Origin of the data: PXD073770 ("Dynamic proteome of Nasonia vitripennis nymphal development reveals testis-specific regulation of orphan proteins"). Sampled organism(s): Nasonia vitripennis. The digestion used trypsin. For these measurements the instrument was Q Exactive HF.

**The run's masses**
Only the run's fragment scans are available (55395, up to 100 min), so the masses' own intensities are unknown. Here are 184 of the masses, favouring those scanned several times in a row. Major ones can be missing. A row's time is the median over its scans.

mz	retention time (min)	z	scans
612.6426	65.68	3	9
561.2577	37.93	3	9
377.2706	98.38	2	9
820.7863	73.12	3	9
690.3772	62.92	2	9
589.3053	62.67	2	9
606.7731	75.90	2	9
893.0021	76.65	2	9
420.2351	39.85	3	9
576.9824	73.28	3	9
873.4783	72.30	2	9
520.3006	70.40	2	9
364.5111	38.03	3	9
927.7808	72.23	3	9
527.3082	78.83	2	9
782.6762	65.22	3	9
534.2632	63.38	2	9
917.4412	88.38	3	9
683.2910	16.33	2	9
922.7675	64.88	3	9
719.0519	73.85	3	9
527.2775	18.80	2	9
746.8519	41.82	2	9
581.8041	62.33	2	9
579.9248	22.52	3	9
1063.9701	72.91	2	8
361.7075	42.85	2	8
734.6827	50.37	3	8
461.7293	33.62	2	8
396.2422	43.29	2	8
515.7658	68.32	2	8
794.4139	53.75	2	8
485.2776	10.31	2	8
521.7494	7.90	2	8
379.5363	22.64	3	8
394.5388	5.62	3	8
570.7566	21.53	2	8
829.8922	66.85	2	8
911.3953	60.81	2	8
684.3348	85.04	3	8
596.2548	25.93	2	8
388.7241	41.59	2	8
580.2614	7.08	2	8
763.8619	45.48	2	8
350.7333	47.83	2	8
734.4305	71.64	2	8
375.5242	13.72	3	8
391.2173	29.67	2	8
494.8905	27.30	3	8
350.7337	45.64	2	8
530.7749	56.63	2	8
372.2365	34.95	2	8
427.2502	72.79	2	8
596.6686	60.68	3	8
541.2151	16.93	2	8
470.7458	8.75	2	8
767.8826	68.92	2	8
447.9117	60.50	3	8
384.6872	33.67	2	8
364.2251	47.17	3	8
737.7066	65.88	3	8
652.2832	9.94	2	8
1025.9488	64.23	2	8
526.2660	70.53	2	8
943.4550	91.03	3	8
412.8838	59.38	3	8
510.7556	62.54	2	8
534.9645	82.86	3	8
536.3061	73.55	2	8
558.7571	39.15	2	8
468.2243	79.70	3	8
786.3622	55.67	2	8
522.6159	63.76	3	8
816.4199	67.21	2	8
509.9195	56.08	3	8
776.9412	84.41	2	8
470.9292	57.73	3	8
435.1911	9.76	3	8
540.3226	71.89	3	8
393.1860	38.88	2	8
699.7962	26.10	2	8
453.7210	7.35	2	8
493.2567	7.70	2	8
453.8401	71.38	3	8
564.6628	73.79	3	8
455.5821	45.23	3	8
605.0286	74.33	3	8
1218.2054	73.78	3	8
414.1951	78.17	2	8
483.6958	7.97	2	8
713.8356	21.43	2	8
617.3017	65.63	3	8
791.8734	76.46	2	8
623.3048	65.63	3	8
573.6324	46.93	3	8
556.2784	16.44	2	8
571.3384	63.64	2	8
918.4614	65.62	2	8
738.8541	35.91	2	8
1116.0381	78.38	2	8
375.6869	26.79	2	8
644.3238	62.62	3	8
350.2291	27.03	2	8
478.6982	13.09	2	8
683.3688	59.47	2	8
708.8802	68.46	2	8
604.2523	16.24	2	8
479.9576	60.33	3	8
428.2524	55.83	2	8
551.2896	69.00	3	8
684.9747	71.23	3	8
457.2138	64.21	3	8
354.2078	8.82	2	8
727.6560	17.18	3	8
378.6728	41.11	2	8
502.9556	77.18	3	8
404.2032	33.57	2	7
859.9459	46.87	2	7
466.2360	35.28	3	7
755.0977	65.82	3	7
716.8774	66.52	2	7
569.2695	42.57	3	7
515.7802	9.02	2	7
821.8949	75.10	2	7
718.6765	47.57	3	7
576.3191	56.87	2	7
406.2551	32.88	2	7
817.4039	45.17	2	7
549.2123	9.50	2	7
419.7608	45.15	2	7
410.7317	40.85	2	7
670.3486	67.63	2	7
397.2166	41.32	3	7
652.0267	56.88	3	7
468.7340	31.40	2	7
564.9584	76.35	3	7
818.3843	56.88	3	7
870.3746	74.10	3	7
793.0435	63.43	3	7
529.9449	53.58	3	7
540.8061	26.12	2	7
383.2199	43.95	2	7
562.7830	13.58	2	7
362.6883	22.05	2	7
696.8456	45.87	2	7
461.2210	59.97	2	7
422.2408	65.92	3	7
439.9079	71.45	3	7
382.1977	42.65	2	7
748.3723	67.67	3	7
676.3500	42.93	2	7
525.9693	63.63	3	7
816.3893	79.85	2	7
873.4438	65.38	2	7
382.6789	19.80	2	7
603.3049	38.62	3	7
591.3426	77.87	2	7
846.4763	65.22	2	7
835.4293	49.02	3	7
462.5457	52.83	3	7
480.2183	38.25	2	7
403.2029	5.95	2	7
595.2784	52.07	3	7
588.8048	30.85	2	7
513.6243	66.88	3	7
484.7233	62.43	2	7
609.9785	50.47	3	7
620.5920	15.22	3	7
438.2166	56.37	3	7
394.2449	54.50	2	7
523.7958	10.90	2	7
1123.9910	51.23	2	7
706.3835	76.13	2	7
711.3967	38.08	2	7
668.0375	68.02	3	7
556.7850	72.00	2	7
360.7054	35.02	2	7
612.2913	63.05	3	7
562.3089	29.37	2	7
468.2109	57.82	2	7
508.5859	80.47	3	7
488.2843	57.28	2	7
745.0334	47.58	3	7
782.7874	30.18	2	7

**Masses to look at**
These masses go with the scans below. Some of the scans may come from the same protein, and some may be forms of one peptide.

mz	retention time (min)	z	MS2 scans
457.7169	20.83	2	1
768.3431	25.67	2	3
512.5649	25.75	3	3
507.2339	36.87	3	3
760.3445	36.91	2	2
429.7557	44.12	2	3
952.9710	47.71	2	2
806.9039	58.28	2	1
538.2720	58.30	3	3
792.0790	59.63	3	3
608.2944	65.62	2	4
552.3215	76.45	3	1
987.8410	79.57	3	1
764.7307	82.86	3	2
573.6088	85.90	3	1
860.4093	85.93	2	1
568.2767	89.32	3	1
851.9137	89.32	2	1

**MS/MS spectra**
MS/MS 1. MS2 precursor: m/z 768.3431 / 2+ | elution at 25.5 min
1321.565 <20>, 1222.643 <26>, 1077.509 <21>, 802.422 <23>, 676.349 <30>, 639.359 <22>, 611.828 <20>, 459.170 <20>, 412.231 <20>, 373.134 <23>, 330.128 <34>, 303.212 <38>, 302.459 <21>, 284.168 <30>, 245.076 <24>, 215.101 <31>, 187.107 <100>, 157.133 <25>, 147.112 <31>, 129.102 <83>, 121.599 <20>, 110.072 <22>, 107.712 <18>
Top hit: DVDEQM(ox)YNIQHK
Confidence: 99%
Close rivals: none
From: Tubulin beta chain (100116454, A0A7M7G2J8)
Ions assigned:
m/z 110.072: H immonium
m/z 129.102: y1-H2O+
m/z 147.112: y1+
m/z 187.107: a2+
m/z 215.101: b2+
m/z 245.076: internal-DE
m/z 284.168: y2+
m/z 330.128: b3+
m/z 373.134: internal-DEQ
m/z 412.231: y3+
m/z 459.170: b4+
m/z 639.359: y5+
m/z 802.422: y6+
m/z 1077.509: y8+
m/z 1321.565: y10+

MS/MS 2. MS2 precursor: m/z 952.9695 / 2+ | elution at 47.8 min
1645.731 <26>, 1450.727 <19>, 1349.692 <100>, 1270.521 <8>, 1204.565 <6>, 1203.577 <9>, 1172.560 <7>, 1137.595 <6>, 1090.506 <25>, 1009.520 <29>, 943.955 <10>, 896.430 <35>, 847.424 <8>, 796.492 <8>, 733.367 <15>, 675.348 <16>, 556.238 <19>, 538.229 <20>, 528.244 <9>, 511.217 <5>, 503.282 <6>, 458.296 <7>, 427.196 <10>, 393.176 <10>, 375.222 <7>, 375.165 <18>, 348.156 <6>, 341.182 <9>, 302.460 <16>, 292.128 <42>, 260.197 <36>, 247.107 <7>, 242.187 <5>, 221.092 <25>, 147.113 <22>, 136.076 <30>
Top hit: YGAYTPDKIYTEQDIK
Confidence: 99%
Close rivals: none
From: beta-N-acetylhexosaminidase (A0A7M7H8I5)
Ions assigned:
m/z 136.076: Y immonium
m/z 147.113: y1+
m/z 221.092: b2+
m/z 242.187: y2-H2O+
m/z 260.197: y2+
m/z 292.128: b3+
m/z 341.182: internal-PDK
m/z 375.222: y3+
m/z 393.176: internal-GAYT
m/z 503.282: y4+
m/z 528.244: a5+
m/z 538.229: b5-H2O+
m/z 556.238: b5+
m/z 675.348: y11++
m/z 733.367: y6+
m/z 943.955: prec-H2O++
m/z 1009.520: y8+
m/z 1137.595: y9+
m/z 1172.560: b10+
m/z 1349.692: y11+
m/z 1450.727: y12+
m/z 1645.731: b14+

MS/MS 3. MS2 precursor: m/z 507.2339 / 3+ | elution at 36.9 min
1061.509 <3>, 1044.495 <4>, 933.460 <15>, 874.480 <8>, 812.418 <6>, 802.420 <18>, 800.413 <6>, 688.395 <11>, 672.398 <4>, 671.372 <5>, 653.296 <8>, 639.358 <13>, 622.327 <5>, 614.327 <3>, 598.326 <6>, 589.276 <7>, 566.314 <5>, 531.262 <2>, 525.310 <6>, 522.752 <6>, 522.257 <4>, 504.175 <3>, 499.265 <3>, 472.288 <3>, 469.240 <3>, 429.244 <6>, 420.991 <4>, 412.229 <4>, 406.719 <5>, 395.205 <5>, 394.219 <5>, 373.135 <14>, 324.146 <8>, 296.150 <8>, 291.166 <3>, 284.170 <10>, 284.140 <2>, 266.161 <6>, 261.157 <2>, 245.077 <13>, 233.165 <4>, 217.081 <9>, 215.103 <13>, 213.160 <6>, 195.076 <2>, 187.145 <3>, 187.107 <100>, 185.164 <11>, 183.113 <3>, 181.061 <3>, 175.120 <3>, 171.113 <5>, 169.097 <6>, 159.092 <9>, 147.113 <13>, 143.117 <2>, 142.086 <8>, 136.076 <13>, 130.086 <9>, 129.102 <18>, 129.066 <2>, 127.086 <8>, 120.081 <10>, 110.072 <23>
Compared with scan 1, this peptide measures about 15.99 Da lighter. Shared peaks include that scan's b2+, y1+, y2+, y3+, y5+ and y6+. Shifted by that mass: that scan's y8+ to 1061.509.
Top hit: DVDEQMYNIQHK
Confidence: 99%
Close rivals: none
From: Tubulin beta chain (100116454, A0A7M7G2J8)
Ions assigned:
m/z 110.072: H immonium
m/z 129.102: y1-H2O+
m/z 130.086: y1-NH3+
m/z 136.076: Y immonium
m/z 147.113: y1+
m/z 187.107: a2+
m/z 215.103: b2+
m/z 217.081: internal-DE-CO
m/z 245.077: internal-DE
m/z 266.161: y2-H2O+
m/z 284.170: y2+
m/z 373.135: internal-DEQ
m/z 394.219: y3-H2O+
m/z 395.205: y3-NH3+
m/z 412.229: y3+
m/z 504.175: internal-DEQM
m/z 522.752: y8-NH3++
m/z 525.310: y4+
m/z 531.262: y8++
m/z 622.327: y5-NH3+
m/z 639.358: y5+
m/z 653.296: y10++
m/z 802.420: y6+
m/z 933.460: y7+
m/z 1044.495: y8-NH3+
m/z 1061.509: y8+

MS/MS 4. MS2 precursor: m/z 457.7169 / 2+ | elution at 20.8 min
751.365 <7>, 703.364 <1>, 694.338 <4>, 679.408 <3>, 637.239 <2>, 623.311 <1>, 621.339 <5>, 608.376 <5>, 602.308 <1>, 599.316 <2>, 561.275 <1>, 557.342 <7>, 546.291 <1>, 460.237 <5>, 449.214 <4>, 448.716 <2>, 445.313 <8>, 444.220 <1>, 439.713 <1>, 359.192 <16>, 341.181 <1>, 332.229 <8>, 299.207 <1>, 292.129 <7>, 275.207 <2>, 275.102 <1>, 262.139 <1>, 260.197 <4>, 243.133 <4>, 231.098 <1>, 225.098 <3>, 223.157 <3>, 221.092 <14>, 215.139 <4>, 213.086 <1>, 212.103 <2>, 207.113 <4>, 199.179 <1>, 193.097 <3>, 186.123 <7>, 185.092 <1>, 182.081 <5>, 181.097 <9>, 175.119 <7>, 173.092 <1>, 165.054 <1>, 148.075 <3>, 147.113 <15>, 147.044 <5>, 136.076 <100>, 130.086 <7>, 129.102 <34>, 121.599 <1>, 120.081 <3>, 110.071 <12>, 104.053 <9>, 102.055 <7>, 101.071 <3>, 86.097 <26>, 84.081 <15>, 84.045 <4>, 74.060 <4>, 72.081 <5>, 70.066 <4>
Relative to scan 2, this peptide measures about 990.51 Da lighter. The peaks in common include scan 2's b2+, b3+ and y1+. Moved by the same mass: scan 2's y11+ to 359.192 (y3+ here).
Top hit: YGAYTPDK
Confidence: 99%
Close rivals: none
From: beta-N-acetylhexosaminidase (A0A7M7H8I5)
Ions assigned:
m/z 70.066: P immonium
m/z 74.060: T immonium
m/z 84.081: K-NH3 immonium
m/z 129.102: y1-H2O+
m/z 130.086: y1-NH3+
m/z 136.076: Y immonium
m/z 147.113: y1+
m/z 185.092: internal-PD-CO
m/z 193.097: a2+
m/z 213.086: internal-PD
m/z 221.092: b2+
m/z 262.139: y2+
m/z 292.129: b3+
m/z 341.181: y3-H2O+
m/z 359.192: y3+
m/z 448.716: prec-H2O++
m/z 460.237: y4+
m/z 623.311: y5+
m/z 694.338: y6+
m/z 751.365: y7+
Likely interfering peptide: MKETAEAYLGKK/3 at m/z 456.91, with y2+ 275.207, y3+ 332.229, y4+ 445.313, y5+ 608.376, y6+ 679.408

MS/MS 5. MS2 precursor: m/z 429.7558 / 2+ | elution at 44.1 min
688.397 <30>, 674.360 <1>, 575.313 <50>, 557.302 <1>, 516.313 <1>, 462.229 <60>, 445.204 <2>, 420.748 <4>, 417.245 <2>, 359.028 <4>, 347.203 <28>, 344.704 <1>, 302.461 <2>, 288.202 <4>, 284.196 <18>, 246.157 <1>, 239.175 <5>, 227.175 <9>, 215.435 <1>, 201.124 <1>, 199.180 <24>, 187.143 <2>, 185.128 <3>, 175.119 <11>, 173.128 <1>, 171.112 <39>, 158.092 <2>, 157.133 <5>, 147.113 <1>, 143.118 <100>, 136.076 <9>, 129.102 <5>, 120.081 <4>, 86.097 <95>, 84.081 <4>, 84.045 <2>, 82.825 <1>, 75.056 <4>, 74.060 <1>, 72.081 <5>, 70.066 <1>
Top hit: GILLDTAR
Confidence: 99%
Close rivals: none
From: beta-N-acetylhexosaminidase (A0A7M7H8I5)
Ions assigned:
m/z 74.060: T immonium
m/z 86.097: L/I immonium
m/z 143.118: a2+
m/z 158.092: y1-NH3+
m/z 171.112: b2+
m/z 175.119: y1+
m/z 199.180: internal-IL-CO
m/z 227.175: internal-IL
m/z 246.157: y2+
m/z 284.196: b3+
m/z 344.704: y6++
m/z 347.203: y3+
m/z 420.748: prec-H2O++
m/z 445.204: y4-NH3+
m/z 462.229: y4+
m/z 557.302: y5-H2O+
m/z 575.313: y5+
m/z 688.397: y6+

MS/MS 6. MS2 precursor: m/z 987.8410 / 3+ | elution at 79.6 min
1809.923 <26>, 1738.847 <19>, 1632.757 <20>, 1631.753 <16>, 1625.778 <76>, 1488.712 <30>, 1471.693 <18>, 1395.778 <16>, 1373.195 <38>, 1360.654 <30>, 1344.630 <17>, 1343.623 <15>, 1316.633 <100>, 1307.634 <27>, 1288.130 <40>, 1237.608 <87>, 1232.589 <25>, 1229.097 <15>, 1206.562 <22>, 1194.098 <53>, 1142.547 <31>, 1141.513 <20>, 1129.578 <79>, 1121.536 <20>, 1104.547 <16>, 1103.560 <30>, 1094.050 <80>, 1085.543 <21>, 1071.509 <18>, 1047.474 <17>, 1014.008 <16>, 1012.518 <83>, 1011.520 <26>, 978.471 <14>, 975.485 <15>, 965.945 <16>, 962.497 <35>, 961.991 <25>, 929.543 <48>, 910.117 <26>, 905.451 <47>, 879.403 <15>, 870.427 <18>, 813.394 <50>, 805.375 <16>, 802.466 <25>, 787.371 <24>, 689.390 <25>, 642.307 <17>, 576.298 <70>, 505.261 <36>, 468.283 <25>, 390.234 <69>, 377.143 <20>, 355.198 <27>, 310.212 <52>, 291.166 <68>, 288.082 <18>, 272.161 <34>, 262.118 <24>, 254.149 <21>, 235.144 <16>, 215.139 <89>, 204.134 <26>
Top hit: LTLGTSEAYTIAIHQQEDGELIADVSGK as its M+2 isotope
Confidence: 99%
Close rivals: none
From: beta-N-acetylhexosaminidase (A0A7M7H8I5)
Ions assigned:
m/z 204.134: y2+
m/z 215.139: b2+
m/z 254.149: internal-TLG-H2O
m/z 272.161: internal-TLG
m/z 291.166: y3+
m/z 310.212: b3-H2O+
m/z 390.234: y4+
m/z 468.283: b5-H2O+
m/z 505.261: y5+
m/z 576.298: y6+
m/z 689.390: y7+
m/z 802.466: y8+
m/z 813.394: y15++
m/z 905.451: y17++
m/z 961.991: y18++
m/z 962.497: y18++ M+1
m/z 1012.518: y19++
m/z 1085.543: y11-H2O+
m/z 1094.050: y20++
m/z 1103.560: y11+
m/z 1129.578: y21++
m/z 1194.098: y22++
m/z 1229.097: y23-NH3++
m/z 1232.589: y12+
m/z 1237.608: y23++
m/z 1288.130: y24++
m/z 1307.634: y25-H2O++
m/z 1316.633: y25++
m/z 1343.623: y13-NH3+
m/z 1344.630: y13-NH3+ M+1
m/z 1360.654: y13+
m/z 1373.195: y26++
m/z 1471.693: y14-NH3+
m/z 1488.712: y14+
m/z 1625.778: y15+
m/z 1738.847: y16+
m/z 1809.923: y17+

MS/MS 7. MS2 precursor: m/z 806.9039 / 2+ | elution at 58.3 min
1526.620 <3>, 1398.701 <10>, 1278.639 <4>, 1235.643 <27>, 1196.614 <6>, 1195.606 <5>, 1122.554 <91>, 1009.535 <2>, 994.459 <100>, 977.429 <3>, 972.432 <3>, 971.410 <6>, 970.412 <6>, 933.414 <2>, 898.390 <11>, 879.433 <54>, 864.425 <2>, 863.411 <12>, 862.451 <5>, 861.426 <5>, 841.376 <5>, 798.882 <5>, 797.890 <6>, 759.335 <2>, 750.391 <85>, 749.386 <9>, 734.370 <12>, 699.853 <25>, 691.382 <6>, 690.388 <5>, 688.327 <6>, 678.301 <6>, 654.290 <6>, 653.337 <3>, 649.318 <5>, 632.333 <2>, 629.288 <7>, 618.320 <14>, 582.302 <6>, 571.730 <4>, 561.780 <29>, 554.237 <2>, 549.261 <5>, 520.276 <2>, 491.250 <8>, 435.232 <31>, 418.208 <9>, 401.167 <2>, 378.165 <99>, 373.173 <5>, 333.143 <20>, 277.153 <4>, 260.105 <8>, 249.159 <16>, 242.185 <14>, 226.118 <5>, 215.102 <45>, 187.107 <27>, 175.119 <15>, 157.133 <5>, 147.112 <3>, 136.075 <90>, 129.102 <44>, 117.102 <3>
Top hit: DVYIKDEPAFPYR
Confidence: 99%
Close rivals: none
From: beta-N-acetylhexosaminidase (A0A7M7H8I5)
Ions assigned:
m/z 136.075: Y immonium
m/z 175.119: y1+
m/z 187.107: a2+
m/z 215.102: b2+
m/z 242.185: internal-IK
m/z 249.159: internal-YI-CO
m/z 277.153: internal-YI
m/z 373.173: internal-KDE
m/z 378.165: b3+
m/z 418.208: y3-NH3+
m/z 435.232: y3+
m/z 491.250: b4+
m/z 520.276: internal-YIKD
m/z 561.780: y9++
m/z 582.302: y4+
m/z 618.320: y10++
m/z 653.337: y5+
m/z 699.853: y11++
m/z 734.370: b6+
m/z 749.386: y12++
m/z 750.391: y6+
m/z 797.890: prec-H2O++
m/z 861.426: y7-H2O+
m/z 863.411: b7+
m/z 879.433: y7+
m/z 977.429: y8-NH3+
m/z 994.459: y8+
m/z 1122.554: y9+
m/z 1235.643: y10+
m/z 1398.701: y11+

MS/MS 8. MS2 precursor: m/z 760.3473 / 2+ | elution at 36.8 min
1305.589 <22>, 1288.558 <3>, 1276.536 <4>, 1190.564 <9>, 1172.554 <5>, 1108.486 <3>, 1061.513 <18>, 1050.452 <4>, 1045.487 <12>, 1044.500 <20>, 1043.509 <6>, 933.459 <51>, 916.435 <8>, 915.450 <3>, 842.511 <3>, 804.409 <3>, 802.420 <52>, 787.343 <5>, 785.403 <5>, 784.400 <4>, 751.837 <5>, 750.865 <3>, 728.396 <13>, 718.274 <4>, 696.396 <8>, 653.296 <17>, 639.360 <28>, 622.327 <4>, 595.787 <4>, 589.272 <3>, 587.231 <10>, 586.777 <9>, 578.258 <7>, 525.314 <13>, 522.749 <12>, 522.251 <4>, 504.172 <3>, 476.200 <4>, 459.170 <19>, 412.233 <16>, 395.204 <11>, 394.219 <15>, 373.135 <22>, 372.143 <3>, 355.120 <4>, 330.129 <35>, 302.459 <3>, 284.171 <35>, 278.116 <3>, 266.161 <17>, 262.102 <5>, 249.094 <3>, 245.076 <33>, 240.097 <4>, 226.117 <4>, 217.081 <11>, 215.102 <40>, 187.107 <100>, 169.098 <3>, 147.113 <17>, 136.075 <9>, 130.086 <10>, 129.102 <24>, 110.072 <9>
The same neutral mass as scan 3, in a different charge state and at about the same time. Recurring here: scan 3's y2+, y3+, y4+, y5+, y6+, y7+, y8+ and y10++.
Top hit: DVDEQMYNIQHK
Confidence: 99%
Close rivals: none
From: Tubulin beta chain (100116454, A0A7M7G2J8)
Ions assigned:
m/z 110.072: H immonium
m/z 129.102: y1-H2O+
m/z 130.086: y1-NH3+
m/z 136.075: Y immonium
m/z 147.113: y1+
m/z 187.107: a2+
m/z 215.102: b2+
m/z 217.081: internal-DE-CO
m/z 245.076: internal-DE
m/z 266.161: y2-H2O+
m/z 278.116: internal-YN
m/z 284.171: y2+
m/z 330.129: b3+
m/z 373.135: internal-DEQ
m/z 394.219: y3-H2O+
m/z 395.204: y3-NH3+
m/z 412.233: y3+
m/z 459.170: b4+
m/z 504.172: internal-DEQM
m/z 522.749: y8-NH3++
m/z 525.314: y4+
m/z 586.777: y9-H2O++
m/z 587.231: b5+
m/z 595.787: y9++
m/z 622.327: y5-NH3+
m/z 639.360: y5+
m/z 653.296: y10++
m/z 718.274: b6+
m/z 751.837: prec-NH3++
m/z 785.403: y6-NH3+
m/z 802.420: y6+
m/z 916.435: y7-NH3+
m/z 933.459: y7+
m/z 1044.500: y8-NH3+
m/z 1061.513: y8+
m/z 1172.554: y9-H2O+
m/z 1190.564: y9+
m/z 1288.558: y10-NH3+
m/z 1305.589: y10+

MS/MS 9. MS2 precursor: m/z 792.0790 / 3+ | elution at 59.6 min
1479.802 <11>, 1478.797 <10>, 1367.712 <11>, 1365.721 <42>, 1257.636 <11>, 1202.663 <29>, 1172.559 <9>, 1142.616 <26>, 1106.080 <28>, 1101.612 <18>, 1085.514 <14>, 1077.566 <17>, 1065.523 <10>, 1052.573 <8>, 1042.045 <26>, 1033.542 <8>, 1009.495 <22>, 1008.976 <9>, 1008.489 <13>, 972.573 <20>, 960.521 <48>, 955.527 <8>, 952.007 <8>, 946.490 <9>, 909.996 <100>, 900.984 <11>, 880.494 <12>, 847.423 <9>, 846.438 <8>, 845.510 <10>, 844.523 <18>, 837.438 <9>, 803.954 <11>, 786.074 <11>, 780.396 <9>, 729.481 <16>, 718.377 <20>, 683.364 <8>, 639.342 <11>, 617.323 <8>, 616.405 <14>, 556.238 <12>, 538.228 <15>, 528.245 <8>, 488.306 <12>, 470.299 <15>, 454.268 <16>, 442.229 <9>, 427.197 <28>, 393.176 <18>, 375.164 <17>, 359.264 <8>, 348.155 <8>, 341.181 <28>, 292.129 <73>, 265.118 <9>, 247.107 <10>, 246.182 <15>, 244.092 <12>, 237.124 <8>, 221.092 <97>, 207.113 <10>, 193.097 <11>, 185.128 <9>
Relative to scan 2, this peptide measures about 469.29 Da heavier. Recurring here: that scan's b2+, b3+, b5+ and b10+. Shifted by that mass: that scan's y1+ to 616.405 (y5+ here), y2+ to 729.481 (y6+ here), y4+ to 972.573 (y8+ here), y6+ to 1202.663 (y10+ here), y8+ to 1478.797 (y12+ here).
Top hit: YGAYTPDKIYTEQDIKEIVK
Confidence: 99%
Close rivals: none
From: beta-N-acetylhexosaminidase (A0A7M7H8I5)
Ions assigned:
m/z 193.097: a2+
m/z 221.092: b2+
m/z 237.124: internal-YT-CO
m/z 244.092: internal-QD
m/z 246.182: y2+
m/z 247.107: internal-YT-H2O
m/z 265.118: internal-YT
m/z 292.129: b3+
m/z 341.181: internal-PDK
m/z 359.264: y3+
m/z 393.176: internal-GAYT
m/z 442.229: internal-TPDK
m/z 454.268: internal-PDKI
m/z 470.299: y4-H2O+
m/z 488.306: y4+
m/z 528.245: a5+
m/z 538.228: b5-H2O+
m/z 556.238: b5+
m/z 616.405: y5+
m/z 683.364: y11++
m/z 718.377: internal-PDKIYT
m/z 729.481: y6+
m/z 786.074: prec-H2O+++
m/z 803.954: y13++
m/z 900.984: y15-H2O++
m/z 909.996: y15++
m/z 952.007: y16-NH3++
m/z 960.521: y16++
m/z 972.573: y8+
m/z 1008.489: b17++
m/z 1009.495: b9+
m/z 1033.542: y17-NH3++
m/z 1042.045: y17++
m/z 1077.566: y18++
m/z 1101.612: y9+
m/z 1106.080: y19++
m/z 1172.559: b10+
m/z 1202.663: y10+
m/z 1365.721: y11+
m/z 1478.797: y12+
m/z 1479.802: y12+ M+1

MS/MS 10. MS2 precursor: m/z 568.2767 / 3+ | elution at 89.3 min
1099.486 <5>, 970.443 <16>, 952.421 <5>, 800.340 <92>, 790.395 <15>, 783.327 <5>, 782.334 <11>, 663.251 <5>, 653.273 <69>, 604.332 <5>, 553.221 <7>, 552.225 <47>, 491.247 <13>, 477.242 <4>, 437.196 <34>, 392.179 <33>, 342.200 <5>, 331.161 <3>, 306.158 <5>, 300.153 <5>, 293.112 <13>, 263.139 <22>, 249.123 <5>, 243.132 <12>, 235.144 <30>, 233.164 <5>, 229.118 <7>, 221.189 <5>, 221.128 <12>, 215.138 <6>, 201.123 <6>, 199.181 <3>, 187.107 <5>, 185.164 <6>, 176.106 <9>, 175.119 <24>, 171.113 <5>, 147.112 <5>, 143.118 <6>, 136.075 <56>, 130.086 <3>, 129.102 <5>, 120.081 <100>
Top hit: VYEVLEGIFTDMMR
Confidence: 99%
Close rivals: none
From: beta-N-acetylhexosaminidase (A0A7M7H8I5)
Ions assigned:
m/z 120.081: F immonium
m/z 136.075: Y immonium
m/z 143.118: internal-GI-CO
m/z 171.113: internal-GI
m/z 175.119: y1+
m/z 201.123: internal-EV-CO
m/z 215.138: internal-LE-CO
m/z 221.128: internal-FT-CO
m/z 229.118: internal-EV
m/z 235.144: a2+
m/z 243.132: internal-LE
m/z 249.123: internal-FT
m/z 263.139: b2+
m/z 293.112: internal-YE
m/z 300.153: internal-LEG
m/z 306.158: y2+
m/z 342.200: internal-EVL
m/z 392.179: b3+
m/z 437.196: y3+
m/z 491.247: b4+
m/z 552.225: y4+
m/z 604.332: b5+
m/z 653.273: y5+
m/z 782.334: y6-H2O+
m/z 790.395: b7+
m/z 800.340: y6+
m/z 970.443: y8+
m/z 1099.486: y9+

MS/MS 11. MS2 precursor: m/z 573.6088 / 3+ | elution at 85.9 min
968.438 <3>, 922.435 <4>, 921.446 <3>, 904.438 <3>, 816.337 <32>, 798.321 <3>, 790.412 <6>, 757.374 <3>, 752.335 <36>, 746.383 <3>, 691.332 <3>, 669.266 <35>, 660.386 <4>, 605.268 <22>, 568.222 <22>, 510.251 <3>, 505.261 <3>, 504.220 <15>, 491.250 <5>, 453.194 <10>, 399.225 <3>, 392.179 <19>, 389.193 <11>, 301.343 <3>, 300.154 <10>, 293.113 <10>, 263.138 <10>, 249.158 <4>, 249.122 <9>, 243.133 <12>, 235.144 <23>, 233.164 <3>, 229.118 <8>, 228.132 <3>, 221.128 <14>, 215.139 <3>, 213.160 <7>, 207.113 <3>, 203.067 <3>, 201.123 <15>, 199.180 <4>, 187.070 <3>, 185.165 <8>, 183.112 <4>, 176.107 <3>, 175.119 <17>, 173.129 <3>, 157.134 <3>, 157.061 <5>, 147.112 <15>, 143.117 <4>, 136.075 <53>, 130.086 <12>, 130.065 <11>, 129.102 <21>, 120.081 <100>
Relative to scan 10, this peptide measures about 16.00 Da heavier. Shared peaks include scan 10's b2+, b3+, b4+ and y1+. Moved by the same mass: that scan's y3+ to 453.194, y4+ to 568.222, y5+ to 669.266, y6+ to 816.337.
Top hit: VYEVLEGIFTDMM(ox)R
Confidence: 50%
Close rivals: VYEVLEGIFTDM(ox)MR (confidence 45%)
From: beta-N-acetylhexosaminidase (A0A7M7H8I5)
Ions assigned, assuming the first:
m/z 120.081: F immonium
m/z 136.075: Y immonium
m/z 175.119: y1+
m/z 185.165: internal-VL-CO
m/z 187.070: internal-EG
m/z 201.123: internal-EV-CO
m/z 213.160: internal-VL
m/z 215.139: internal-LE-CO
m/z 221.128: internal-FT-CO
m/z 229.118: internal-EV
m/z 235.144: a2+
m/z 243.133: internal-LE
m/z 249.122: internal-FT
m/z 263.138: b2+
m/z 293.113: internal-YE
m/z 300.154: internal-LEG
m/z 389.193: y3-CH4SO+
m/z 392.179: b3+
m/z 399.225: internal-VLEG
m/z 453.194: y3+
m/z 491.250: b4+
m/z 504.220: y4-CH4SO+
m/z 505.261: internal-YEVL
m/z 568.222: y4+
m/z 605.268: y5-CH4SO+
m/z 669.266: y5+
m/z 752.335: y6-CH4SO+
m/z 798.321: y6-H2O+
m/z 816.337: y6+
m/z 968.438: y8-H2O+

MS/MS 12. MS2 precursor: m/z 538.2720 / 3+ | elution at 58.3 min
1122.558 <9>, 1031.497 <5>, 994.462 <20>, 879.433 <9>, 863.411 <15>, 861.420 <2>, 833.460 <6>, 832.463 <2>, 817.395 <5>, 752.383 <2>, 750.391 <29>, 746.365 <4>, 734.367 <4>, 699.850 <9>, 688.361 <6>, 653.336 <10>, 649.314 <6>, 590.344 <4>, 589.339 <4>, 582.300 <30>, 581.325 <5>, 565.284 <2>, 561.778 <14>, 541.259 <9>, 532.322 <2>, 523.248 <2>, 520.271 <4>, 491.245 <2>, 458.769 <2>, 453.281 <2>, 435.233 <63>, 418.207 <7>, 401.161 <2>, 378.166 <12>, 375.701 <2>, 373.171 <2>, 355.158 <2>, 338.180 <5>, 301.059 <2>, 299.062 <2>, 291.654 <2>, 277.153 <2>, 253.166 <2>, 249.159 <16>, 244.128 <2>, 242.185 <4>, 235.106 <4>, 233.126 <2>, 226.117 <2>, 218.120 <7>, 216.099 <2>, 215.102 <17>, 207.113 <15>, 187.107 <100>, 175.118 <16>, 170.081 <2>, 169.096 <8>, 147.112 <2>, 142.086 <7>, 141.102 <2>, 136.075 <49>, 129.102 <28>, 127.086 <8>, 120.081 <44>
Same neutral mass as scan 7, at another charge and at about the same time. The peaks in common include that scan's y4+, y5+, y6+, y7+, y8+, y9+, y9++ and y11++.
Top hit: DVYIKDEPAFPYR
Confidence: 99%
Close rivals: none
From: beta-N-acetylhexosaminidase (A0A7M7H8I5)
Ions assigned:
m/z 120.081: F immonium
m/z 136.075: Y immonium
m/z 141.102: internal-PA-CO
m/z 169.096: internal-PA
m/z 175.118: y1+
m/z 187.107: a2+
m/z 215.102: b2+
m/z 218.120: y3++
m/z 242.185: internal-IK
m/z 244.128: internal-KD
m/z 249.159: internal-YI-CO
m/z 277.153: internal-YI
m/z 291.654: y4++
m/z 338.180: y2+
m/z 355.158: internal-KDE-H2O
m/z 373.171: internal-KDE
m/z 375.701: y6++
m/z 378.166: b3+
m/z 418.207: y3-NH3+
m/z 435.233: y3+
m/z 491.245: b4+
m/z 520.271: internal-YIKD
m/z 561.778: y9++
m/z 582.300: y4+
m/z 653.336: y5+
m/z 699.850: y11++
m/z 734.367: b6+
m/z 750.391: y6+
m/z 861.420: y7-H2O+
m/z 863.411: b7+
m/z 879.433: y7+
m/z 994.462: y8+
m/z 1031.497: b9+
m/z 1122.558: y9+

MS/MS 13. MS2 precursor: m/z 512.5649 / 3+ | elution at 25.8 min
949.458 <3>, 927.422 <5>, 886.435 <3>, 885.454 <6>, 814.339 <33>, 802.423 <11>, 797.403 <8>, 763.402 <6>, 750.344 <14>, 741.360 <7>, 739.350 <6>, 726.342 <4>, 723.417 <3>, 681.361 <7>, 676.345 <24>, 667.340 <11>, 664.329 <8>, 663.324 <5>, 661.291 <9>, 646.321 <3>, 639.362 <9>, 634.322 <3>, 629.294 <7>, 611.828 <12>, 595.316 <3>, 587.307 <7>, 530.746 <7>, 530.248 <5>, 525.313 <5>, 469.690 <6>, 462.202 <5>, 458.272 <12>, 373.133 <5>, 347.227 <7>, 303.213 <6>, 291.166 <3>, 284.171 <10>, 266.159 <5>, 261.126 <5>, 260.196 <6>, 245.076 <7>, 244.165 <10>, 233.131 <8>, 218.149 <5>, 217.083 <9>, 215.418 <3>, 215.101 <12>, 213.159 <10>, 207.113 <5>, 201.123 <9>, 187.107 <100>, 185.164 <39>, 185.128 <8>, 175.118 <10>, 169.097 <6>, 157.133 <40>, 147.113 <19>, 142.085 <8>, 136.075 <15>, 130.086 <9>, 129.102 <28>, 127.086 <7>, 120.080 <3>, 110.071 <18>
Same neutral mass as scan 1, at another charge and at about the same time. Recurring here: that scan's b2+, y1+, y2+, y5+ and y6+.
Top hit: DVDEQM(ox)YNIQHK
Confidence: 99%
Close rivals: none
From: Tubulin beta chain (100116454, A0A7M7G2J8)
Ions assigned:
m/z 110.071: H immonium
m/z 129.102: y1-H2O+
m/z 130.086: y1-NH3+
m/z 136.075: Y immonium
m/z 147.113: y1+
m/z 187.107: a2+
m/z 215.101: b2+
m/z 266.159: y2-H2O+
m/z 284.171: y2+
m/z 373.133: internal-DEQ
m/z 525.313: y4+
m/z 530.746: y8-NH3++
m/z 629.294: y10-CH4SO++
m/z 639.362: y5+
m/z 661.291: y10++
m/z 802.423: y6+
m/z 885.454: y7-CH4SO+
m/z 949.458: y7+

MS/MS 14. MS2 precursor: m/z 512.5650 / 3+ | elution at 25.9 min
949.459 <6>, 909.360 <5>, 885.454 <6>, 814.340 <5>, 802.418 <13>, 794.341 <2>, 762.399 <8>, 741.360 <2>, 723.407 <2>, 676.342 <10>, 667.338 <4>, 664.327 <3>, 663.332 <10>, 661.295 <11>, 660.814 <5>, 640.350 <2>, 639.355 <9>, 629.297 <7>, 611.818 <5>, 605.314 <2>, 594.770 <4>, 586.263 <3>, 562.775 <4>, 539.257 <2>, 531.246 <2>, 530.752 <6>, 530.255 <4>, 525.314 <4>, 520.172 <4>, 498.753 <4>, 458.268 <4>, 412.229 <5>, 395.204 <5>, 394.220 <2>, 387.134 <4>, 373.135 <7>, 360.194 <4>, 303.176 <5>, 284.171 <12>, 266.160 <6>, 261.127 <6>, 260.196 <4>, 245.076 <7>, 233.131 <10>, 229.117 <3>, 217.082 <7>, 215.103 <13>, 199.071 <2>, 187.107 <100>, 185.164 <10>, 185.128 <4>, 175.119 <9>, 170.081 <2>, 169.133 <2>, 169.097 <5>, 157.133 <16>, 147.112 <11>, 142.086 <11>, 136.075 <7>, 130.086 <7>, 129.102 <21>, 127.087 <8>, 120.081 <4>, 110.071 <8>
The same precursor as scan 13 and at about the same time. Shared peaks include that scan's b2+, y1+, y2+, y4+, y5+, y6+, y7+ and y10++.
Top hit: DVDEQM(ox)YNIQHK
Confidence: 99%
Close rivals: none
From: Tubulin beta chain (100116454, A0A7M7G2J8)
Ions assigned:
m/z 110.071: H immonium
m/z 129.102: y1-H2O+
m/z 130.086: y1-NH3+
m/z 136.075: Y immonium
m/z 147.112: y1+
m/z 187.107: a2+
m/z 215.103: b2+
m/z 217.082: internal-DE-CO
m/z 245.076: internal-DE
m/z 266.160: y2-H2O+
m/z 284.171: y2+
m/z 373.135: internal-DEQ
m/z 394.220: y3-H2O+
m/z 395.204: y3-NH3+
m/z 412.229: y3+
m/z 520.172: internal-DEQM(ox)
m/z 525.314: y4+
m/z 530.752: y8-NH3++
m/z 539.257: y8++
m/z 594.770: y9-H2O++
m/z 629.297: y10-CH4SO++
m/z 639.355: y5+
m/z 661.295: y10++
m/z 802.418: y6+
m/z 885.454: y7-CH4SO+
m/z 949.459: y7+

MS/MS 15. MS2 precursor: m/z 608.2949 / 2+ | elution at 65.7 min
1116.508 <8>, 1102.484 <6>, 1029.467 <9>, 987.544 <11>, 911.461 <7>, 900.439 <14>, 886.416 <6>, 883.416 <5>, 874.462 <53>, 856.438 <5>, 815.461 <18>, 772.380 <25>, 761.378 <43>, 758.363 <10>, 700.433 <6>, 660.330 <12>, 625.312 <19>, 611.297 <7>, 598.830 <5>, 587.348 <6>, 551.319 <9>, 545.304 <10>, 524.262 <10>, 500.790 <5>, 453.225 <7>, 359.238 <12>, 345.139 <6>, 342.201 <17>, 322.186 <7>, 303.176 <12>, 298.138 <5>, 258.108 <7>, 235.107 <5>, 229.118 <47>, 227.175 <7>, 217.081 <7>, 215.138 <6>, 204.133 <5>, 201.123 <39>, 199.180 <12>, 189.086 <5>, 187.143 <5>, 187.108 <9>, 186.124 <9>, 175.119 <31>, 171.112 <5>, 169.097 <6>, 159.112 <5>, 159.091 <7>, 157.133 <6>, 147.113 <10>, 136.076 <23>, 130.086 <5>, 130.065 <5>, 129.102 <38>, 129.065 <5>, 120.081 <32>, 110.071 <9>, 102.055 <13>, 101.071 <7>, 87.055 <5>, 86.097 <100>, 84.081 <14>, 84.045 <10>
Top hit: VSEQFTAMFR
Confidence: 90%
Close rivals: none
From: Tubulin beta chain (100114292, A0A7M7G7H9)
Ions assigned:
m/z 84.045: E-H2O immonium
m/z 101.071: Q immonium
m/z 102.055: E immonium
m/z 120.081: F immonium
m/z 159.112: a2+
m/z 169.097: b2-H2O+
m/z 175.119: y1+
m/z 187.108: b2+
m/z 298.138: b3-H2O+
m/z 322.186: y2+
m/z 345.139: internal-SEQ
m/z 453.225: y3+
m/z 524.262: y4+
m/z 625.312: y5+
m/z 772.380: y6+
m/z 883.416: y7-NH3+
m/z 900.439: y7+
m/z 1029.467: y8+
m/z 1116.508: y9+
Likely interfering peptide: DLILTDEQLR/2 at m/z 608.33, with b2+ 229.118, b3+ 342.201, y4+ 545.304, y5+ 660.330, y6+ 761.378, y7+ 874.462, y8+ 987.544

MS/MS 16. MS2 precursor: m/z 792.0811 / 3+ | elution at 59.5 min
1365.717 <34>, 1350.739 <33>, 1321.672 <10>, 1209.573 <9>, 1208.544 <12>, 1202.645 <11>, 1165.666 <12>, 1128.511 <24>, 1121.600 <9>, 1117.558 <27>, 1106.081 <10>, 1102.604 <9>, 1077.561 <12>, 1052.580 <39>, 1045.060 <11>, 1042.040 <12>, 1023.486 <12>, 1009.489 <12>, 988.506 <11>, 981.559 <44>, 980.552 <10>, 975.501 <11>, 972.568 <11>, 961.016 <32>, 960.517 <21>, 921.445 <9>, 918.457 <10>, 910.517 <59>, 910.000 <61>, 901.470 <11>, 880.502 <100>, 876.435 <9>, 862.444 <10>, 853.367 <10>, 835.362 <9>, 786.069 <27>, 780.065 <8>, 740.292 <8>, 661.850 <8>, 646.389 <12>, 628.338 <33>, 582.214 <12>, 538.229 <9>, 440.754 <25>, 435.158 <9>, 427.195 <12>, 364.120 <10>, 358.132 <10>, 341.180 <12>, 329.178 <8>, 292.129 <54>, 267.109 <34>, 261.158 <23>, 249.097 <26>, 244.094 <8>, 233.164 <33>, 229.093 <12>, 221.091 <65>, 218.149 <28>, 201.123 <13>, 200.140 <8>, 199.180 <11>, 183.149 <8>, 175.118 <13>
Same precursor as scan 9 and at about the same time. Recurring here: that scan's y8+, y10+, y11+, y15++, y16++, y17++, y18++ and y19++.
Top hit: YGAYTPDKIYTEQDIKEIVK
Confidence: 90%
Close rivals: none
From: beta-N-acetylhexosaminidase (A0A7M7H8I5)
Ions assigned:
m/z 221.091: b2+
m/z 292.129: b3+
m/z 341.180: internal-PDK
m/z 538.229: b5-H2O+
m/z 786.069: prec-H2O+++
m/z 901.470: y15-NH3++
m/z 910.000: y15++
m/z 960.517: y16++
m/z 961.016: y16++ M+1
m/z 972.568: y8+
m/z 1009.489: b9+
m/z 1042.040: y17++
m/z 1077.561: y18++
m/z 1106.081: y19++
m/z 1202.645: y10+
m/z 1365.717: y11+
Likely interfering peptide: EHDAETGIGIGGAIATPHGTISLR/3 at m/z 791.74, with y1+ 175.118, b2+ 267.109, b5+ 582.214, y6+ 646.389, b8+ 853.367, y10+ 1052.580, y11+ 1165.666, b13+ 1208.544, y14+ 1350.739

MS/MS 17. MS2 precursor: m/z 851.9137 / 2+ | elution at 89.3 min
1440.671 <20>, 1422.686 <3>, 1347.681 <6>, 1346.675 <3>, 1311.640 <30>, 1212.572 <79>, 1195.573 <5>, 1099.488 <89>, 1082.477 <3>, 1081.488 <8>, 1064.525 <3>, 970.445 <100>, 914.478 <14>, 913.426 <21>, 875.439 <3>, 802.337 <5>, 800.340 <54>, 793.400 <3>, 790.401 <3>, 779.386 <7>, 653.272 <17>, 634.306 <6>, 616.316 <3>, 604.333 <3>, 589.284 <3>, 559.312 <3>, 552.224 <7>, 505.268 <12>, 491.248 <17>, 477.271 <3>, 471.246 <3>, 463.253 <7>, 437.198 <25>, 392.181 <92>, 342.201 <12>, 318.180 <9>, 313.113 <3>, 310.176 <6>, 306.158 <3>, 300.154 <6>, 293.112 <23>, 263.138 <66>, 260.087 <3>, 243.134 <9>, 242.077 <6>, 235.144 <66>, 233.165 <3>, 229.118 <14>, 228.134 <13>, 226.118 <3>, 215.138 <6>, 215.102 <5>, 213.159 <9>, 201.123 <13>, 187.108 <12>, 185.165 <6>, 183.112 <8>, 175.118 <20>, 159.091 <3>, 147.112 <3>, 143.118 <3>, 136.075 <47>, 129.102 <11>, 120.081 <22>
Same neutral mass as scan 10, at another charge and at about the same time. Shared peaks include scan 10's y1+, y2+, y3+, y4+, y5+, y6+, y8+ and y9+.
Top hit: VYEVLEGIFTDMMR
Confidence: 99%
Close rivals: none
From: beta-N-acetylhexosaminidase (A0A7M7H8I5)
Ions assigned:
m/z 120.081: F immonium
m/z 136.075: Y immonium
m/z 175.118: y1+
m/z 185.165: internal-VL-CO
m/z 201.123: internal-EV-CO
m/z 213.159: internal-VL
m/z 215.138: internal-LE-CO
m/z 229.118: internal-EV
m/z 235.144: a2+
m/z 243.134: internal-LE
m/z 263.138: b2+
m/z 293.112: internal-YE
m/z 300.154: internal-LEG
m/z 306.158: y2+
m/z 318.180: internal-GIF
m/z 342.201: internal-EVL
m/z 392.181: b3+
m/z 437.198: y3+
m/z 463.253: a4+
m/z 471.246: internal-EVLE
m/z 491.248: b4+
m/z 505.268: internal-YEVL
m/z 552.224: y4+
m/z 604.333: b5+
m/z 653.272: y5+
m/z 790.401: b7+
m/z 800.340: y6+
m/z 913.426: y7+
m/z 970.445: y8+
m/z 1099.488: y9+
m/z 1212.572: y10+
m/z 1311.640: y11+
m/z 1440.671: y12+

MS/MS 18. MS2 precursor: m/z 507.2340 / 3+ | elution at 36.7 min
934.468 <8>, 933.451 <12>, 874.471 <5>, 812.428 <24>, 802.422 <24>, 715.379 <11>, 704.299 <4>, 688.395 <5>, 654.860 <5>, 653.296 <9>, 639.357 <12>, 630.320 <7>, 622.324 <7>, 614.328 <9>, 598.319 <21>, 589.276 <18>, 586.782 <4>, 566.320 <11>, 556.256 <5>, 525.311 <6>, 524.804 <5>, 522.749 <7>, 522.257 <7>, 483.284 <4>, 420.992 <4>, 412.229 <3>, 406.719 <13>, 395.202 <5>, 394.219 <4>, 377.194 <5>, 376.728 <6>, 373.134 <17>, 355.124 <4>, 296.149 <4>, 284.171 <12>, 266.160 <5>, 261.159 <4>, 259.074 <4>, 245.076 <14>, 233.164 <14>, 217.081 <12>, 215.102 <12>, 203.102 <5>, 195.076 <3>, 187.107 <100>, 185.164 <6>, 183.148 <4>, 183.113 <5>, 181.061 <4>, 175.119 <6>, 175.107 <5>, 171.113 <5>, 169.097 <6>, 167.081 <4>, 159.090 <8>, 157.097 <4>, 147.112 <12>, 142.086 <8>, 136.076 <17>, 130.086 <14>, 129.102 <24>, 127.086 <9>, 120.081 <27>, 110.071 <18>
Same neutral mass as scan 8, in a different charge state and at about the same time. The peaks in common include scan 8's y1+, y2+, y3+, y4+, y5+, y6+, y7+ and y10++.
Top hit: DVDEQMYNIQHK
Confidence: 99%
Close rivals: none
From: Tubulin beta chain (100116454, A0A7M7G2J8)
Ions assigned:
m/z 110.071: H immonium
m/z 129.102: y1-H2O+
m/z 130.086: y1-NH3+
m/z 136.076: Y immonium
m/z 147.112: y1+
m/z 187.107: a2+
m/z 215.102: b2+
m/z 217.081: internal-DE-CO
m/z 245.076: internal-DE
m/z 266.160: y2-H2O+
m/z 284.171: y2+
m/z 355.124: internal-DEQ-H2O
m/z 373.134: internal-DEQ
m/z 394.219: y3-H2O+
m/z 395.202: y3-NH3+
m/z 412.229: y3+
m/z 522.749: y8-NH3++
m/z 525.311: y4+
m/z 586.782: y9-H2O++
m/z 622.324: y5-NH3+
m/z 639.357: y5+
m/z 653.296: y10++
m/z 802.422: y6+
m/z 933.451: y7+

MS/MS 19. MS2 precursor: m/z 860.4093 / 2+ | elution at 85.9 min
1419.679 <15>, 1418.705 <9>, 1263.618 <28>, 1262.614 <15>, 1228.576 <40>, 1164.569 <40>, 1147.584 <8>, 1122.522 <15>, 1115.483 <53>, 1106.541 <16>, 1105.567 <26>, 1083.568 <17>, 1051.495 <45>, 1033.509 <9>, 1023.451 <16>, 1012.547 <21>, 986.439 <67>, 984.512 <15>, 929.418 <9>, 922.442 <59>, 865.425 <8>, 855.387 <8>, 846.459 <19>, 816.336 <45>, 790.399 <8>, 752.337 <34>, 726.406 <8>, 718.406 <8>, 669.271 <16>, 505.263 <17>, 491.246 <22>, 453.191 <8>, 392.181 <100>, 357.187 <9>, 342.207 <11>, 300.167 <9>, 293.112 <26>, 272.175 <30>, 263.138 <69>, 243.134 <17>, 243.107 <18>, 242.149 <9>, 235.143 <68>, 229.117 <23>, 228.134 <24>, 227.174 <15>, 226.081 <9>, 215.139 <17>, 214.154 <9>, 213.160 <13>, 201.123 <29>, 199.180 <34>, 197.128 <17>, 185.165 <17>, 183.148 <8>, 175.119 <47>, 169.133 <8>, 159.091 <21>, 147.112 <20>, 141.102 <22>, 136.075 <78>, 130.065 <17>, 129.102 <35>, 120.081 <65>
Top hit: VYEVLEGIFTDM(ox)MR as its M+1 isotope
Confidence: 50%
Close rivals: VYEVLEGIFTDMM(ox)R as its M+1 isotope (confidence 45%)
From: beta-N-acetylhexosaminidase (A0A7M7H8I5)
Ions assigned, assuming the first:
m/z 120.081: F immonium
m/z 136.075: Y immonium
m/z 175.119: y1+
m/z 185.165: internal-VL-CO
m/z 201.123: internal-EV-CO
m/z 213.160: internal-VL
m/z 215.139: internal-LE-CO
m/z 229.117: internal-EV
m/z 235.143: a2+
m/z 243.134: internal-LE
m/z 263.138: b2+
m/z 293.112: internal-YE
m/z 392.181: b3+
m/z 453.191: y3+
m/z 491.246: b4+
m/z 505.263: internal-YEVL
m/z 669.271: y5+
m/z 752.337: y6-CH4SO+
m/z 790.399: b7+
m/z 816.336: y6+
m/z 865.425: y7-CH4SO+
m/z 922.442: y8-CH4SO+
m/z 929.418: y7+
m/z 986.439: y8+
m/z 1115.483: y9+
m/z 1164.569: y10-CH4SO+
m/z 1228.576: y10+

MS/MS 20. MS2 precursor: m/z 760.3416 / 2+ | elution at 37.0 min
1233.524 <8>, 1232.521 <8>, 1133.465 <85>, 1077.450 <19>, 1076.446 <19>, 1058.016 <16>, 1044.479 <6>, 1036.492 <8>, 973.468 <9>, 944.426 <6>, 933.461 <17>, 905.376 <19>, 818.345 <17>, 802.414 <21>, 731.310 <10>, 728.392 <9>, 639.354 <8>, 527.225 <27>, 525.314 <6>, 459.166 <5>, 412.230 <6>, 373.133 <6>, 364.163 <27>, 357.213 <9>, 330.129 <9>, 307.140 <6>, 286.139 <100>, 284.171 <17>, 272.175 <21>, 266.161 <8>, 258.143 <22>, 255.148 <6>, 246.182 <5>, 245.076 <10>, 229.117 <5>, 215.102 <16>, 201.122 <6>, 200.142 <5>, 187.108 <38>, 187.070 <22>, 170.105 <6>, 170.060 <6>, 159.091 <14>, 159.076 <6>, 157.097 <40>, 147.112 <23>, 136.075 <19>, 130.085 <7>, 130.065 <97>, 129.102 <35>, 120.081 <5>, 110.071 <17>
The same neutral mass as scan 3, at another charge and at about the same time. Recurring here: scan 3's b2+, y1+, y2+, y3+, y4+, y5+, y6+ and y7+.
Top hit: DVDEQMYNIQHK
Confidence: 90%
Close rivals: none
From: Tubulin beta chain (100116454, A0A7M7G2J8)
Ions assigned:
m/z 110.071: H immonium
m/z 129.102: y1-H2O+
m/z 130.085: y1-NH3+
m/z 136.075: Y immonium
m/z 147.112: y1+
m/z 187.108: a2+
m/z 215.102: b2+
m/z 266.161: y2-H2O+
m/z 284.171: y2+
m/z 330.129: b3+
m/z 373.133: internal-DEQ
m/z 412.230: y3+
m/z 459.166: b4+
m/z 525.314: y4+
m/z 639.354: y5+
m/z 802.414: y6+
m/z 933.461: y7+
m/z 1044.479: y8-NH3+

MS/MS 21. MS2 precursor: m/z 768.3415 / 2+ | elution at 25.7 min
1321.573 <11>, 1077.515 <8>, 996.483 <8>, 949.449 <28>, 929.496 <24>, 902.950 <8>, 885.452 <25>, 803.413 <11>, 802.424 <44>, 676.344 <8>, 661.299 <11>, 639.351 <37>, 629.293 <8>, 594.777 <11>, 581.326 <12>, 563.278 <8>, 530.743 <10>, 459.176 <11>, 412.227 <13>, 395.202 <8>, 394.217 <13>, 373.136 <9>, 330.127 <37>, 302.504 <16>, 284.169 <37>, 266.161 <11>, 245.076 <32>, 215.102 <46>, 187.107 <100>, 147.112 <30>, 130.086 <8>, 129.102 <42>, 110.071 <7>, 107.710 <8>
Same precursor as scan 1 and at about the same time. Shared peaks include that scan's b4+, y1+, y2+, y3+, y5+, y6+, y8+ and y10+.
Top hit: DVDEQM(ox)YNIQHK
Confidence: 99%
Close rivals: none
From: Tubulin beta chain (100116454, A0A7M7G2J8)
Ions assigned:
m/z 110.071: H immonium
m/z 129.102: y1-H2O+
m/z 130.086: y1-NH3+
m/z 147.112: y1+
m/z 187.107: a2+
m/z 215.102: b2+
m/z 245.076: internal-DE
m/z 266.161: y2-H2O+
m/z 284.169: y2+
m/z 330.127: b3+
m/z 373.136: internal-DEQ
m/z 394.217: y3-H2O+
m/z 395.202: y3-NH3+
m/z 412.227: y3+
m/z 459.176: b4+
m/z 530.743: y8-NH3++
m/z 594.777: y9-H2O++
m/z 629.293: y10-CH4SO++
m/z 639.351: y5+
m/z 661.299: y10++
m/z 802.424: y6+
m/z 885.452: y7-CH4SO+
m/z 949.449: y7+
m/z 1077.515: y8+
m/z 1321.573: y10+

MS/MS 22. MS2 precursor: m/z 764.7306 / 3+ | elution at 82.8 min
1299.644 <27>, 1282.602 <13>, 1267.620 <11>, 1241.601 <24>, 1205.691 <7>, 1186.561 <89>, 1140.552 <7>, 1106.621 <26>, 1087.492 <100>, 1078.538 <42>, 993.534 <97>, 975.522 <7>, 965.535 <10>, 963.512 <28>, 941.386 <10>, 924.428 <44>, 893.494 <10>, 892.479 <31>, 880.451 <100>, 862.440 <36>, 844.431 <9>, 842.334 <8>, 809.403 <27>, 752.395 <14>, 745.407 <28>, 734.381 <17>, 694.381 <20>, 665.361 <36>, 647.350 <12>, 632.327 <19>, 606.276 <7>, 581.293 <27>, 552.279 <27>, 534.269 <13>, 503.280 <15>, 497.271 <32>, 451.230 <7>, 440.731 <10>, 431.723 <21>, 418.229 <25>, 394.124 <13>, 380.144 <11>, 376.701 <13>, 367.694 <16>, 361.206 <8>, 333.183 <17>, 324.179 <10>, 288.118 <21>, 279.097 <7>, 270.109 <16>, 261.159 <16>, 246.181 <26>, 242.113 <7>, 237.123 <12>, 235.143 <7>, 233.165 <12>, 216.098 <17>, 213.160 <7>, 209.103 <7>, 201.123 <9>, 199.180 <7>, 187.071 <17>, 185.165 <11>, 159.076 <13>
Top hit: HALETLSQLIVYDDLYGDVK
Confidence: 99%
Close rivals: none
From: beta-N-acetylhexosaminidase (A0A7M7H8I5)
Ions assigned:
m/z 185.165: internal-IV-CO
m/z 201.123: internal-LS
m/z 209.103: b2+
m/z 213.160: internal-IV
m/z 216.098: internal-SQ
m/z 246.181: y2+
m/z 279.097: internal-YD
m/z 324.179: b6-H2O++
m/z 333.183: b6++
m/z 361.206: y3+
m/z 367.694: b7-H2O++
m/z 376.701: b7++
m/z 394.124: internal-YDD
m/z 418.229: y4+
m/z 431.723: b8-H2O++
m/z 440.731: b8++
m/z 451.230: b4+
m/z 497.271: b9++
m/z 534.269: b5-H2O+
m/z 552.279: b5+
m/z 581.293: y5+
m/z 647.350: b6-H2O+
m/z 665.361: b6+
m/z 694.381: y6+
m/z 734.381: b7-H2O+
m/z 752.395: b7+
m/z 809.403: y7+
m/z 862.440: b8-H2O+
m/z 880.451: b8+
m/z 924.428: y8+
m/z 965.535: a9+
m/z 975.522: b9-H2O+
m/z 993.534: b9+
m/z 1087.492: y9+
m/z 1106.621: b10+
m/z 1186.561: y10+
m/z 1205.691: b11+
m/z 1299.644: y11+
Likely interfering peptide: DATYDAFLEDLQK/2 at m/z 764.86, with b2+ 187.071, b3+ 288.118, y4+ 503.280, y5+ 632.327, y6+ 745.407, y7+ 892.479, y8+ 963.512, y9+ 1078.538, y10+ 1241.601

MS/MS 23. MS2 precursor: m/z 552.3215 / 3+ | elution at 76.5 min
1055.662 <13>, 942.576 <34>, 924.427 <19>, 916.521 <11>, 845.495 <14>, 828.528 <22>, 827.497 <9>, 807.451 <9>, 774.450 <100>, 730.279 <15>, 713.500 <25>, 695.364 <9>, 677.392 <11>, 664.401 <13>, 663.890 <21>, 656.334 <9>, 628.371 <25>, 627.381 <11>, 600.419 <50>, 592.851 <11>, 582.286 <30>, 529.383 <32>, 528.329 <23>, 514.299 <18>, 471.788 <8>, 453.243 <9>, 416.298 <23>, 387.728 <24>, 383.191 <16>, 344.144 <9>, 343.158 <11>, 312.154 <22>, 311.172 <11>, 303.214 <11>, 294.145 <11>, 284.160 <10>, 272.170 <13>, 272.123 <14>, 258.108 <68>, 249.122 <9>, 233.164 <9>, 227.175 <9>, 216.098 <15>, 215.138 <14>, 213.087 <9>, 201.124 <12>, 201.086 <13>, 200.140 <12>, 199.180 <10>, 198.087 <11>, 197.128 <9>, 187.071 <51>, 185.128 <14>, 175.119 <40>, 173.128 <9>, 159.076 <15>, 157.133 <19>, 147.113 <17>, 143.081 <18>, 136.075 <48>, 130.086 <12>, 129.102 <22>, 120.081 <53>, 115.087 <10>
Top hit: QSIAAELNDLAILKR
Confidence: 99%
Close rivals: none
From: J domain-containing protein (100118437, A0A7M7G3X3)
Ions assigned:
m/z 175.119: y1+
m/z 198.087: b2-H2O+
m/z 200.140: y3-NH3++
m/z 216.098: b2+
m/z 272.123: internal-AAE
m/z 303.214: y2+
m/z 311.172: b3-H2O+
m/z 312.154: b3-NH3+
m/z 343.158: internal-LND
m/z 383.191: b4-NH3+
m/z 416.298: y3+
m/z 453.243: b5-H2O+
m/z 471.788: y8++
m/z 528.329: y9++
m/z 529.383: y4+
m/z 582.286: b6-H2O+
m/z 592.851: y10++
m/z 600.419: y5+
m/z 628.371: y11++
m/z 663.890: y12++
m/z 695.364: b7-H2O+
m/z 713.500: y6+
m/z 828.528: y7+
m/z 942.576: y8+
m/z 1055.662: y9+

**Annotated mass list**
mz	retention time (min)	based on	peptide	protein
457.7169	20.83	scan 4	YGAYTPDK	beta-N-acetylhexosaminidase (A0A7M7H8I5)
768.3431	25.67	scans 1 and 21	DVDEQM(ox)YNIQHK	Tubulin beta chain (A0A7M7G2J8)
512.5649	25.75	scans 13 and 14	DVDEQM(ox)YNIQHK	Tubulin beta chain (A0A7M7G2J8)
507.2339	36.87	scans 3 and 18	DVDEQMYNIQHK	Tubulin beta chain (A0A7M7G2J8)
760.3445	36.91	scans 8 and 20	DVDEQMYNIQHK	Tubulin beta chain (A0A7M7G2J8)
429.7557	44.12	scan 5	GILLDTAR	beta-N-acetylhexosaminidase (A0A7M7H8I5)
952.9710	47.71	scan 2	YGAYTPDKIYTEQDIK	beta-N-acetylhexosaminidase (A0A7M7H8I5)
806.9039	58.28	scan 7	DVYIKDEPAFPYR	beta-N-acetylhexosaminidase (A0A7M7H8I5)
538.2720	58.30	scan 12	DVYIKDEPAFPYR	beta-N-acetylhexosaminidase (A0A7M7H8I5)
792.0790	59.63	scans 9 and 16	YGAYTPDKIYTEQDIKEIVK	beta-N-acetylhexosaminidase (A0A7M7H8I5)
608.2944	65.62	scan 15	VSEQFTAMFR	Tubulin beta chain (A0A7M7G7H9)
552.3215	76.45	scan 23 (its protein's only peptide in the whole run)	QSIAAELNDLAILKR	J domain-containing protein (A0A7M7G3X3) (rests on one peptide)
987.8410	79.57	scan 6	LTLGTSEAYTIAIHQQEDGELIADVSGK as its M+2 isotope	beta-N-acetylhexosaminidase (A0A7M7H8I5)
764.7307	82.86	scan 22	HALETLSQLIVYDDLYGDVK	beta-N-acetylhexosaminidase (A0A7M7H8I5)
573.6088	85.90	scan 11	VYEVLEGIFTDMM(ox)R (site uncertain)	beta-N-acetylhexosaminidase (A0A7M7H8I5)
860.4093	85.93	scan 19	VYEVLEGIFTDM(ox)MR as its M+1 isotope (site uncertain)	beta-N-acetylhexosaminidase (A0A7M7H8I5)
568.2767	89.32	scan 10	VYEVLEGIFTDMMR	beta-N-acetylhexosaminidase (A0A7M7H8I5)
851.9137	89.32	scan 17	VYEVLEGIFTDMMR	beta-N-acetylhexosaminidase (A0A7M7H8I5)

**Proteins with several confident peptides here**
- Scans 2, 4, 5, 6, 7, 9, 10, 11, 12, 16, 17, 19 and 22: 8 peptides of beta-N-acetylhexosaminidase (A0A7M7H8I5). These scans cover residues 164-191, 198-217, 221-241, 287-306 and 364-377 of its 622 residues.